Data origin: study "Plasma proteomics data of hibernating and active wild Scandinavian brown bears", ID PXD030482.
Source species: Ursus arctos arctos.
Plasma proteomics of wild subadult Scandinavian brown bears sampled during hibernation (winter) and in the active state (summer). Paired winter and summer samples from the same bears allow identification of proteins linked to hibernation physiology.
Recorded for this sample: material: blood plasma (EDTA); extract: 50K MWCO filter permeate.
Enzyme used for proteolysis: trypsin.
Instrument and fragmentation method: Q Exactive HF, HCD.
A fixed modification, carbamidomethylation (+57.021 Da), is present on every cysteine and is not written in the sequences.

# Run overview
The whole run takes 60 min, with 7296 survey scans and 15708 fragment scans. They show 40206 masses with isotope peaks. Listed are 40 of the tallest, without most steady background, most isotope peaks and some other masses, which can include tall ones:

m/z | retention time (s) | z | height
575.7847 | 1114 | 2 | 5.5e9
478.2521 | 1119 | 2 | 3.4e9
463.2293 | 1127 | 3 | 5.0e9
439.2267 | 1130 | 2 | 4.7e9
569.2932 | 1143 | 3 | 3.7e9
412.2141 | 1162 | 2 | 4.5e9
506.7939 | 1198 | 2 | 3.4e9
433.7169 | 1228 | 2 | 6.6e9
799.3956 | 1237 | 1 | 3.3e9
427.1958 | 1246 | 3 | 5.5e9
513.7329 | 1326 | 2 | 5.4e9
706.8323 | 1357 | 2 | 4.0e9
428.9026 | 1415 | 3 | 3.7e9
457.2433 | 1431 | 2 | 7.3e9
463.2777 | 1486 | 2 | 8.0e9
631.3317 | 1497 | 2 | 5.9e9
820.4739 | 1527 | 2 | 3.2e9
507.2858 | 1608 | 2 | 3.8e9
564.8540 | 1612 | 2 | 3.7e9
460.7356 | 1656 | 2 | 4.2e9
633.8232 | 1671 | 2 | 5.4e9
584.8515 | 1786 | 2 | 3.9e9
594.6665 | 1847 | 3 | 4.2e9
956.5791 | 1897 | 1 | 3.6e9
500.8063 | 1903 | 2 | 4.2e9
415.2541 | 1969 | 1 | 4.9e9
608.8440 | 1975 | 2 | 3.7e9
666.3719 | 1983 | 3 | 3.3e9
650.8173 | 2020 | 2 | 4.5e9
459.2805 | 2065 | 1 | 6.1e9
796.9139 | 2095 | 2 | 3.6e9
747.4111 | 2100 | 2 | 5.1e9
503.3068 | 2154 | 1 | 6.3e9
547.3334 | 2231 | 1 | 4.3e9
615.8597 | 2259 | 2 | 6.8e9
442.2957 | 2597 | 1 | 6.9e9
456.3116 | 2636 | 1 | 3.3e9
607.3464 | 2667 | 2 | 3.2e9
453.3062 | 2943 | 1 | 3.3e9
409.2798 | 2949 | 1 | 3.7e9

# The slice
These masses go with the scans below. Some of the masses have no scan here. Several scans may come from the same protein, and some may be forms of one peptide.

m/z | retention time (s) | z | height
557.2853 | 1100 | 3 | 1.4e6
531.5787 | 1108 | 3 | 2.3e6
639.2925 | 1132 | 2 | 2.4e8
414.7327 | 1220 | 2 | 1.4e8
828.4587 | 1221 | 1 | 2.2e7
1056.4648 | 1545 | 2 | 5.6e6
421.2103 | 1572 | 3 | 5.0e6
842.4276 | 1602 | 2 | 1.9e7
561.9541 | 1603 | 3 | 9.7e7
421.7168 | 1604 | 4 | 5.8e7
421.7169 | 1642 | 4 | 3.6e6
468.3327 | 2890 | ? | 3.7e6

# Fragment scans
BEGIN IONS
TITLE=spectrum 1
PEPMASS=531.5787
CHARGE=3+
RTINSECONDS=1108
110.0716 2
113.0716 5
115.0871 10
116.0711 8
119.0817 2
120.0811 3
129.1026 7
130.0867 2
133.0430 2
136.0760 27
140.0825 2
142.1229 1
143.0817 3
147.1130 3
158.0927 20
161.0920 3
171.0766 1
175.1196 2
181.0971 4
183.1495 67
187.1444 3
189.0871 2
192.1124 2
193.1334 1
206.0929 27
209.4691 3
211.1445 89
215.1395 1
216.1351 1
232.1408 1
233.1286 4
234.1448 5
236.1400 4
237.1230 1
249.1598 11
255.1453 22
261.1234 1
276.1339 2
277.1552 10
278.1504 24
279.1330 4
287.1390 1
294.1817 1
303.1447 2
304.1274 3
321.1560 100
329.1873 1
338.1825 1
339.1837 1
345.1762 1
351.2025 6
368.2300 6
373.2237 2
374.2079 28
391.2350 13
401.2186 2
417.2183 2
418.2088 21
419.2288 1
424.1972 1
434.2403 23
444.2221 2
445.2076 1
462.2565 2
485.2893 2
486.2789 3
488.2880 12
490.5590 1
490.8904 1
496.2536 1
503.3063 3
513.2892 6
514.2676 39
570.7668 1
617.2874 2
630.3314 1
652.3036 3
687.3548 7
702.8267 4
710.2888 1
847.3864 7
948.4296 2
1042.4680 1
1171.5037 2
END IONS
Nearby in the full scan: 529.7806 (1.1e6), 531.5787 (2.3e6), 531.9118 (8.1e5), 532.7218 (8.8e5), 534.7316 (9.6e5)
Peak assignments: 147.1130 is y1; 234.1448 is y2; 570.7668 is y10 2+; 652.3036 is y11 2+; 702.8267 is y12 2+; 189.0871 is b2; 129.1026 is y1-H2O; 130.0867 is y1-NH3; 216.1351 is y2-H2O; 345.1762 is y3-H2O; 171.0766 is b2-H2O; 161.0920 is a2; 120.0811 is immonium F; 136.0760 is immonium Y
Potential peptides:
1) STTYNRGDSTFESK	highly likely, 85%

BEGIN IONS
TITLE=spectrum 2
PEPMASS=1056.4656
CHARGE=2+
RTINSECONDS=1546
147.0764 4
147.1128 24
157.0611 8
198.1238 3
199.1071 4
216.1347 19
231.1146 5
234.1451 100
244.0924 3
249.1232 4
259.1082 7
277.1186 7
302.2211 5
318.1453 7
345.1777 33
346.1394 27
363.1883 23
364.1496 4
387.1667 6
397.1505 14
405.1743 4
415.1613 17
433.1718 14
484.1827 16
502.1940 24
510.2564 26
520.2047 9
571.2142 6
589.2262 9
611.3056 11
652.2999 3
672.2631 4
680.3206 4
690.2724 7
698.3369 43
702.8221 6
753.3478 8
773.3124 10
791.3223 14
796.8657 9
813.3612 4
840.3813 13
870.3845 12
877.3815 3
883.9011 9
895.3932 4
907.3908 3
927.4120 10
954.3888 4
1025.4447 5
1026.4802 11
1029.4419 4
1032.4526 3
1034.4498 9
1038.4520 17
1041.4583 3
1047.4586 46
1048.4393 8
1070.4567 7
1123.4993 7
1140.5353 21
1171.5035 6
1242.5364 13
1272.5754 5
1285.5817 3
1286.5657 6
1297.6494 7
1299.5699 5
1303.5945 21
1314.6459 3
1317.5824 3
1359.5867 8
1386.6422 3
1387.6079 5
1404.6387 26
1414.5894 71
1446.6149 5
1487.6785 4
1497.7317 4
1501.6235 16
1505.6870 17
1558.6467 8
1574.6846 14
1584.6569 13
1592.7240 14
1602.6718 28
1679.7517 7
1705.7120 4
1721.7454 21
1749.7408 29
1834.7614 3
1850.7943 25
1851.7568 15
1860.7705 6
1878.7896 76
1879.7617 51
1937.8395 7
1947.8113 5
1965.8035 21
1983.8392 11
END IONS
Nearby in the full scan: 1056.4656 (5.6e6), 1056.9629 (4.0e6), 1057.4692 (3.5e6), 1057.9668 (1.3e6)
Against scan 1, the neutral mass is about 519.20 Da heavier. Shared peaks include that scan's y1, y2, y11 2+ and y12 2+.
Peak assignments: 147.1128 is y1; 234.1451 is y2; 363.1883 is y3; 510.2564 is y4; 611.3056 is y5; 698.3369 is y6; 813.3612 is y7; 870.3845 is y8; 1026.4802 is y9; 1140.5353 is y10; 1303.5945 is y11; 652.2999 is y11 2+; 1404.6387 is y12; 702.8221 is y12 2+; 1505.6870 is y13; 753.3478 is y13 2+; 1592.7240 is y14; 796.8657 is y14 2+; 1679.7517 is y15; 840.3813 is y15 2+; 883.9011 is y16 2+; 927.4120 is y17 2+; 259.1082 is b2; 346.1394 is b3; 433.1718 is b4; 520.2047 is b5; 1242.5364 is b11; 1299.5699 is b12; 1414.5894 is b13; 1501.6235 is b14; 1602.6718 is b15; 1749.7408 is b16; 1878.7896 is b17; 1965.8035 is b18; 216.1347 is y2-H2O; 345.1777 is y3-H2O; 680.3206 is y6-H2O; 1123.4993 is y10-NH3; 1285.5817 is y11-H2O; 1286.5657 is y11-NH3; 1386.6422 is y12-H2O; 1387.6079 is y12-NH3; 1487.6785 is y13-H2O; 415.1613 is b4-H2O; 502.1940 is b5-H2O; 589.2262 is b6-H2O; 690.2724 is b7-H2O; 791.3223 is b8-H2O; 954.3888 is b9-H2O; 1584.6569 is b15-H2O; 1860.7705 is b17-H2O; 1947.8113 is b18-H2O; 231.1146 is a2; 318.1453 is a3; 405.1743 is a4; 1721.7454 is a16; 1850.7943 is a17; 1047.4586 is prec-H2O 2+; 249.1232 is int. TF; 277.1186 is int. FE; 364.1496 is int. FES
Potential peptides:
1) [Gln->pyro-Glu]-QFSSSSTTYNRGDSTFESK	almost certain, 99%

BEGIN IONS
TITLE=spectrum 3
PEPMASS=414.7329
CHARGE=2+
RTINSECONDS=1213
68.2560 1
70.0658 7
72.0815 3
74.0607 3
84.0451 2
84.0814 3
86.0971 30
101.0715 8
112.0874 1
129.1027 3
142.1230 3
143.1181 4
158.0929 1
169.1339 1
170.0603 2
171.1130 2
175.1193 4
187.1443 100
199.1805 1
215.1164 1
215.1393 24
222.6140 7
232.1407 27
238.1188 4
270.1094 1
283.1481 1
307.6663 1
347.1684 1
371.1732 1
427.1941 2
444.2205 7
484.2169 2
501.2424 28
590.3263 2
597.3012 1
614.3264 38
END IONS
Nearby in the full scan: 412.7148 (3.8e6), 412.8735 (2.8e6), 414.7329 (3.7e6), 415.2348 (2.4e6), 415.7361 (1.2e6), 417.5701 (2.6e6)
Peak assignments: 175.1193 is y1; 232.1407 is y2; 347.1684 is y3; 444.2205 is y4; 222.6140 is y4 2+; 501.2424 is y5; 614.3264 is y6; 307.6663 is y6 2+; 215.1393 is b2; 158.0929 is y1-NH3; 215.1164 is y2-NH3; 427.1941 is y4-NH3; 484.2169 is y5-NH3; 597.3012 is y6-NH3; 74.0607 is a1; 187.1443 is a2; 143.1181 is int. IG-CO; 171.1130 is int. IG; 270.1094 is int. GPD; 70.0658 is immonium P; 86.0971 is immonium L/I; 112.0874 is immonium R-NH3
Potential peptides:
1) TIIGPDGR	almost certain, 99%

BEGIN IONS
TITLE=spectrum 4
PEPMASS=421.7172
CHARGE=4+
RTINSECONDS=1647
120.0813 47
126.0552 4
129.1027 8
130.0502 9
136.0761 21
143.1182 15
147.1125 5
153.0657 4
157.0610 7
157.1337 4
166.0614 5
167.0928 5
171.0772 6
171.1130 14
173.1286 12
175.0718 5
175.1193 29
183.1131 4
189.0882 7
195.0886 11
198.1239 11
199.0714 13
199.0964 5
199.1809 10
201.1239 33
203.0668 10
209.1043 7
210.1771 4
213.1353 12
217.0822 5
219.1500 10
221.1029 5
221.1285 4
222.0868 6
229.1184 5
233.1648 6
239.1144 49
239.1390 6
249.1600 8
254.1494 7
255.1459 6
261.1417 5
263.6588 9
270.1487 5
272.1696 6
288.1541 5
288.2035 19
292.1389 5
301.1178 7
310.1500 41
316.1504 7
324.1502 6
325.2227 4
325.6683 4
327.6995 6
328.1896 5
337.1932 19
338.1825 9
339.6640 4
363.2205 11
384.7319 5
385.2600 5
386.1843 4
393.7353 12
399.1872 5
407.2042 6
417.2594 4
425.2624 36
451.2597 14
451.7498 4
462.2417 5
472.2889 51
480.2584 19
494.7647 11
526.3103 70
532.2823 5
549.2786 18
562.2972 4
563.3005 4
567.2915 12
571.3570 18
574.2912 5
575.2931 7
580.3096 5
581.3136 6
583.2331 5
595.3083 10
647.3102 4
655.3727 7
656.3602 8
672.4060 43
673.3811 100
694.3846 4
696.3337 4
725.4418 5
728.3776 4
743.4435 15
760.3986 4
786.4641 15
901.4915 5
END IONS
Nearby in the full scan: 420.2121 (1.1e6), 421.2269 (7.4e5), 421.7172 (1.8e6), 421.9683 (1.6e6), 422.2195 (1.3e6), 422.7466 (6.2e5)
Peak assignments: 175.1193 is y1; 288.2035 is y2; 425.2624 is y3; 213.1353 is y3 2+; 526.3103 is y4; 263.6588 is y4 2+; 673.3811 is y5; 337.1932 is y5 2+; 786.4641 is y6; 393.7353 is y6 2+; 901.4915 is y7; 494.7647 is y8 2+; 239.1144 is b2; 310.1500 is b3; 480.2584 is b5; 567.2915 is b6; 696.3337 is b7; 255.1459 is y4-NH3 2+; 655.3727 is y5-H2O; 328.1896 is y5-H2O 2+; 384.7319 is y6-H2O 2+; 221.1029 is b2-H2O; 292.1389 is b3-H2O; 549.2786 is b6-H2O; 339.6640 is b7-H2O 2+; 143.1182 is int. LG-CO; 171.1130 is int. LG; 175.0718 is int. SD-CO; 189.0882 is int. SE-CO; 199.0714 is int. SE-H2O; 201.1239 is int. DI-CO; 203.0668 is int. SD; 209.1043 is int. HA; 217.0822 is int. SE; 229.1184 is int. DI; 316.1504 is int. SDI; 386.1843 is int. FTH; 120.0813 is immonium F
Potential peptides:
1) THALGSESDIFTHLR	almost certain, 99%

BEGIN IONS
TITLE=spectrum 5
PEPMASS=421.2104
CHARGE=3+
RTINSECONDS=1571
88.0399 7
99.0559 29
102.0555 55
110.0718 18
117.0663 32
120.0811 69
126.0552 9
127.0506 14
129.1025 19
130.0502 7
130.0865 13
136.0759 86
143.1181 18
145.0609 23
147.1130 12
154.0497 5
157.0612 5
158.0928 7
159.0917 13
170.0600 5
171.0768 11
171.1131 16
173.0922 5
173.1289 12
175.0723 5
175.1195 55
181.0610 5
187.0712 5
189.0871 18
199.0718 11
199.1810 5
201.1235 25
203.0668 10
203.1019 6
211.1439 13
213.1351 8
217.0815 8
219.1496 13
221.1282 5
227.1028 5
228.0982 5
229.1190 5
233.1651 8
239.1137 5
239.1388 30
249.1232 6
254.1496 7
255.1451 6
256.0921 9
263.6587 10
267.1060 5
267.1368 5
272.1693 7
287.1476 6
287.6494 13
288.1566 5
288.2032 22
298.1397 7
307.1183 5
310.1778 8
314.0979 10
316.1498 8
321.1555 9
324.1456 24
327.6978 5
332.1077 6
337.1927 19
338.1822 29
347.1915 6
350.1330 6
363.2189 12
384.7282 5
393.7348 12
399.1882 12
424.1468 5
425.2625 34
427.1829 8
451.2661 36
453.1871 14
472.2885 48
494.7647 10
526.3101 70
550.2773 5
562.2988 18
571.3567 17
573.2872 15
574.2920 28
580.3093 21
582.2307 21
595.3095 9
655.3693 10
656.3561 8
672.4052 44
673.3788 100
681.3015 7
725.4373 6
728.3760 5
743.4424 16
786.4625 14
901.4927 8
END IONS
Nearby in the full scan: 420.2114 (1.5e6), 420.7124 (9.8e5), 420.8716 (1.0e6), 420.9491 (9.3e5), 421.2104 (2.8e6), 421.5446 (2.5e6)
Against scan 4, this peptide measures about 422.23 Da lighter. Shared peaks include scan 4's y4, y4 2+, y5, y5 2+, y6, y6 2+, y7 and y8 2+. Moved by the same mass: that scan's b6 to 145.0609 (b2 here).
Peak assignments: 175.1195 is y1; 288.2032 is y2; 425.2625 is y3; 213.1351 is y3 2+; 526.3101 is y4; 263.6587 is y4 2+; 673.3788 is y5; 337.1927 is y5 2+; 786.4625 is y6; 393.7348 is y6 2+; 901.4927 is y7; 494.7647 is y8 2+; 145.0609 is b2; 158.0928 is y1-NH3; 255.1451 is y4-NH3 2+; 655.3693 is y5-H2O; 656.3561 is y5-NH3; 384.7282 is y6-H2O 2+; 550.2773 is y9-H2O 2+; 127.0506 is b2-H2O; 256.0921 is b3-H2O; 117.0663 is a2; 298.1397 is int. SDI-H2O; 314.0979 is int. ESD-H2O; 316.1498 is int. SDI; 332.1077 is int. ESD; 88.0399 is immonium D; 102.0555 is immonium E; 110.0718 is immonium H; 120.0811 is immonium F
Potential peptides:
1) GSESDIFTHLR	almost certain, 99%

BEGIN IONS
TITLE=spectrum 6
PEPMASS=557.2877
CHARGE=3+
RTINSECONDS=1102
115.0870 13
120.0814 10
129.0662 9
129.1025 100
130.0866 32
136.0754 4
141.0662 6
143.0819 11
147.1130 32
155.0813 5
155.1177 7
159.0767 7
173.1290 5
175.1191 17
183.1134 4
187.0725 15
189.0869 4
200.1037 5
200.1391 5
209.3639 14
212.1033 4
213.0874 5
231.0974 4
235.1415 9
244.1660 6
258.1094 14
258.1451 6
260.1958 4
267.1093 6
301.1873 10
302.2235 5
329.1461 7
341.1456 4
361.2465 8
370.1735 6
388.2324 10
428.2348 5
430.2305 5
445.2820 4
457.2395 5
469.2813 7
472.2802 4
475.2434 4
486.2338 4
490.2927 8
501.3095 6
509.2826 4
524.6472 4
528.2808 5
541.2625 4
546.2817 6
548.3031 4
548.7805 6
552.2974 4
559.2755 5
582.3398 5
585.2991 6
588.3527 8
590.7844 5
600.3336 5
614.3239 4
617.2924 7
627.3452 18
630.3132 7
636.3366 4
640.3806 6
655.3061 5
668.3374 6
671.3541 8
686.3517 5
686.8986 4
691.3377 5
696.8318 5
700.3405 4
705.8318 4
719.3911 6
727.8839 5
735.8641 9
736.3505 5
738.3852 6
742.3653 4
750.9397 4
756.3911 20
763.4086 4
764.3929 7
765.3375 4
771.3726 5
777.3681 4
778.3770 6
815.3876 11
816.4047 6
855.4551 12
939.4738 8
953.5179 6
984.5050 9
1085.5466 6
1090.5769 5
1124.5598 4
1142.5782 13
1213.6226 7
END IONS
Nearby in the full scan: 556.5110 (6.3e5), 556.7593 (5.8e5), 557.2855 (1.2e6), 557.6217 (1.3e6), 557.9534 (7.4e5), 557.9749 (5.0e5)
Peak assignments: 147.1130 is y1; 260.1958 is y2; 361.2465 is y3; 490.2927 is y4; 627.3452 is y5; 756.3911 is y6; 855.4551 is y7; 428.2348 is y7 2+; 984.5050 is y8; 1085.5466 is y9; 1142.5782 is y10; 1213.6226 is y11; 700.3405 is y13 2+; 735.8641 is y14 2+; 771.3726 is y15 2+; 200.1391 is b2; 457.2395 is b5; 528.2808 is b6; 585.2991 is b7; 686.3517 is b8; 815.3876 is b9; 590.7844 is b12 2+; 655.3061 is b13 2+; 705.8318 is b14 2+; 129.1025 is y1-H2O; 130.0866 is y1-NH3; 472.2802 is y4-H2O; 738.3852 is y6-H2O; 1124.5598 is y10-H2O; 691.3377 is y13-H2O 2+; 183.1134 is b2-NH3; 668.3374 is b8-H2O; 696.8318 is b14-H2O 2+; 200.1037 is int. AAG; 258.1094 is int. AGE; 329.1461 is int. AAGE
Potential peptides:
1) KAAGEAGTEVEHETLK	almost certain, 99%

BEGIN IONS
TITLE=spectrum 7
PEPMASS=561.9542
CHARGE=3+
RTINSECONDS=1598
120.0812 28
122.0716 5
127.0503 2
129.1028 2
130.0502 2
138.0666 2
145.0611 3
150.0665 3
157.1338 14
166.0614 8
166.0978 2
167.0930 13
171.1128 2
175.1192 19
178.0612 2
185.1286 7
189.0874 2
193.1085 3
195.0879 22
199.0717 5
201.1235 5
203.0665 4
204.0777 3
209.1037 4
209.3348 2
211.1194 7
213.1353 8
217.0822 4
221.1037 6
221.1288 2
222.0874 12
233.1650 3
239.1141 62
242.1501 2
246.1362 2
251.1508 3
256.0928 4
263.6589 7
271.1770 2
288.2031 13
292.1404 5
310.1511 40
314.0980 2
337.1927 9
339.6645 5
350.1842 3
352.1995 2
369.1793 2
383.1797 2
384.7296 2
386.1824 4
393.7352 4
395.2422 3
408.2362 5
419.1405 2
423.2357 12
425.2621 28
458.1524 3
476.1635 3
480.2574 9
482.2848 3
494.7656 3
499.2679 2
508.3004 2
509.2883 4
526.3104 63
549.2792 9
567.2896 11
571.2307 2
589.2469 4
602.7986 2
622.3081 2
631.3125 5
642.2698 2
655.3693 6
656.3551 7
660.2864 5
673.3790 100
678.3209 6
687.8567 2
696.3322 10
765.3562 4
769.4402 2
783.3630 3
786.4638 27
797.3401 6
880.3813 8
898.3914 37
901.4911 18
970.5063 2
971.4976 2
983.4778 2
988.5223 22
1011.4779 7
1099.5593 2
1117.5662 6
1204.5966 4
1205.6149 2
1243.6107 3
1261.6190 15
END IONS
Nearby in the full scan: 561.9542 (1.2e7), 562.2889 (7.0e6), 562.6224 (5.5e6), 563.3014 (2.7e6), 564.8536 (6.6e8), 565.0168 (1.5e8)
Same neutral mass as scan 4, at another charge. The peaks in common include scan 4's y4, y4 2+, y5, y5 2+, y6, y6 2+, y7 and y8 2+.
Peak assignments: 175.1192 is y1; 288.2031 is y2; 425.2621 is y3; 213.1353 is y3 2+; 526.3104 is y4; 263.6589 is y4 2+; 673.3790 is y5; 337.1927 is y5 2+; 786.4638 is y6; 393.7352 is y6 2+; 901.4911 is y7; 988.5223 is y8; 494.7656 is y8 2+; 1117.5662 is y9; 1204.5966 is y10; 602.7986 is y10 2+; 1261.6190 is y11; 631.3125 is y11 2+; 687.8567 is y12 2+; 239.1141 is b2; 310.1511 is b3; 423.2357 is b4; 480.2574 is b5; 567.2896 is b6; 696.3322 is b7; 783.3630 is b8; 898.3914 is b9; 1011.4779 is b10; 271.1770 is y2-NH3; 408.2362 is y3-NH3; 508.3004 is y4-H2O; 509.2883 is y4-NH3; 655.3693 is y5-H2O; 656.3551 is y5-NH3; 769.4402 is y6-NH3; 384.7296 is y6-H2O 2+; 970.5063 is y8-H2O; 971.4976 is y8-NH3; 1099.5593 is y9-H2O; 1243.6107 is y11-H2O; 622.3081 is y11-H2O 2+; 221.1037 is b2-H2O; 292.1404 is b3-H2O; 549.2792 is b6-H2O; 678.3209 is b7-H2O; 339.6645 is b7-H2O 2+; 765.3562 is b8-H2O; 383.1797 is b8-H2O 2+; 880.3813 is b9-H2O; 211.1194 is a2; 395.2422 is a4; 983.4778 is a10; 127.0503 is int. GS-H2O; 145.0611 is int. GS; 157.1338 is int. AL-CO; 171.1128 is int. LG; 185.1286 is int. AL; 189.0874 is int. SE-CO; 199.0717 is int. SE-H2O; 203.0665 is int. SD; 209.1037 is int. HA; 217.0822 is int. SE; 242.1501 is int. ALG; 251.1508 is int. HL; 352.1995 is int. THL; 386.1824 is int. FTH; 419.1405 is int. SESD; 499.2679 is int. IFTH; 120.0812 is immonium F
Potential peptides:
1) THALGSESDIFTHLR	almost certain, 99%

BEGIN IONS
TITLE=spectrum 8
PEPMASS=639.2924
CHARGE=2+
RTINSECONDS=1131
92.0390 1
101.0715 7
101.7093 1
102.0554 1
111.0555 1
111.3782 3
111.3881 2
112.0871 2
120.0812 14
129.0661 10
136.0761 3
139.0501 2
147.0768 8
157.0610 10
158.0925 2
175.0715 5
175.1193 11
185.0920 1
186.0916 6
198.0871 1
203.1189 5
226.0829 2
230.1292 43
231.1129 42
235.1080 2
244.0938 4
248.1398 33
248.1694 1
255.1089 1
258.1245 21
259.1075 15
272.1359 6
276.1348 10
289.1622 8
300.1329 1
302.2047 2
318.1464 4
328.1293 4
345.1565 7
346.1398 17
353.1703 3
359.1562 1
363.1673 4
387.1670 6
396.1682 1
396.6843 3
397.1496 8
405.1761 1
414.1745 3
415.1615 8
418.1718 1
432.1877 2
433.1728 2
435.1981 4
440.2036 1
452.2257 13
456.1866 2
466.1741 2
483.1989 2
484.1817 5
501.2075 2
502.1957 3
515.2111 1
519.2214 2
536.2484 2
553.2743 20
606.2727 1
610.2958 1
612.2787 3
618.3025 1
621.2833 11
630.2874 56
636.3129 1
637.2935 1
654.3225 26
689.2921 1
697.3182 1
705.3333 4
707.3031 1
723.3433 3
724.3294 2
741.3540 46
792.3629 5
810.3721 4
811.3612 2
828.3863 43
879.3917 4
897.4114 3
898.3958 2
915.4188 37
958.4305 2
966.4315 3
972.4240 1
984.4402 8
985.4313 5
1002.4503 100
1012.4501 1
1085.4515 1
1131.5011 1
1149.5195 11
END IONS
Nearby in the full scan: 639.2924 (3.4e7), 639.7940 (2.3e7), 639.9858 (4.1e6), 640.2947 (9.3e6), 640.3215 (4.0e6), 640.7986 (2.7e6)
Peak assignments: 175.1193 is y1; 289.1622 is y2; 452.2257 is y3; 553.2743 is y4; 654.3225 is y5; 741.3540 is y6; 828.3863 is y7; 915.4188 is y8; 1002.4503 is y9; 1149.5195 is y10; 276.1348 is b2; 363.1673 is b3; 158.0925 is y1-NH3; 272.1359 is y2-NH3; 435.1981 is y3-NH3; 536.2484 is y4-NH3; 636.3129 is y5-H2O; 637.2935 is y5-NH3; 723.3433 is y6-H2O; 724.3294 is y6-NH3; 810.3721 is y7-H2O; 811.3612 is y7-NH3; 897.4114 is y8-H2O; 898.3958 is y8-NH3; 984.4402 is y9-H2O; 985.4313 is y9-NH3; 1131.5011 is y10-H2O; 258.1245 is b2-H2O; 259.1075 is b2-NH3; 345.1565 is b3-H2O; 346.1398 is b3-NH3; 432.1877 is b4-H2O; 433.1728 is b4-NH3; 519.2214 is b5-H2O; 707.3031 is b7-H2O; 1085.4515 is b10-H2O; 101.0715 is a1; 248.1398 is a2; 630.2874 is prec-H2O 2+; 147.0768 is int. SS-CO; 157.0610 is int. SS-H2O; 175.0715 is int. SS; 235.1080 is int. FS; 112.0871 is immonium R-NH3; 120.0812 is immonium F; 136.0761 is immonium Y
Potential peptides:
1) QFSSSSTTYNR	almost certain, 99%

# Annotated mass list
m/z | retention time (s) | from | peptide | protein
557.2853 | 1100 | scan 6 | KAAGEAGTEVEHETLK | Fibrinogen alpha chain (A0A452RFM8)
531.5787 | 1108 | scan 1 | STTYNRGDSTFESK | Fibrinogen alpha chain (A0A452RFM8)
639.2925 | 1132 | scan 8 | QFSSSSTTYNR | Fibrinogen alpha chain (A0A452RFM8)
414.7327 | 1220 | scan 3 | TIIGPDGR | Fibrinogen alpha chain (A0A452RFM8)
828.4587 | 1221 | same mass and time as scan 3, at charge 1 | TIIGPDGR | Fibrinogen alpha chain (A0A452RFM8)
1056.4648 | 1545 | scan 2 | [Gln->pyro-Glu]-QFSSSSTTYNRGDSTFESK | Fibrinogen alpha chain (A0A452RFM8)
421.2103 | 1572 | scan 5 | GSESDIFTHLR | Fibrinogen alpha chain (A0A452RFM8)
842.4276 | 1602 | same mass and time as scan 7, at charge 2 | THALGSESDIFTHLR | Fibrinogen alpha chain (A0A452RFM8)
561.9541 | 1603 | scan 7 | THALGSESDIFTHLR | Fibrinogen alpha chain (A0A452RFM8)
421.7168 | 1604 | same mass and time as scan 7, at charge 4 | THALGSESDIFTHLR | Fibrinogen alpha chain (A0A452RFM8)
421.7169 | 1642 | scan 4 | THALGSESDIFTHLR | Fibrinogen alpha chain (A0A452RFM8)
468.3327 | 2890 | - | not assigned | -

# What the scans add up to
- Scans 1, 2, 3, 4, 5, 6, 7 and 8: 7 peptides of Fibrinogen alpha chain (A0A452RFM8, Ursus americanus). These scans cover residues 668-675, 740-754, 770-788 and 791-806 of its 1064 residues.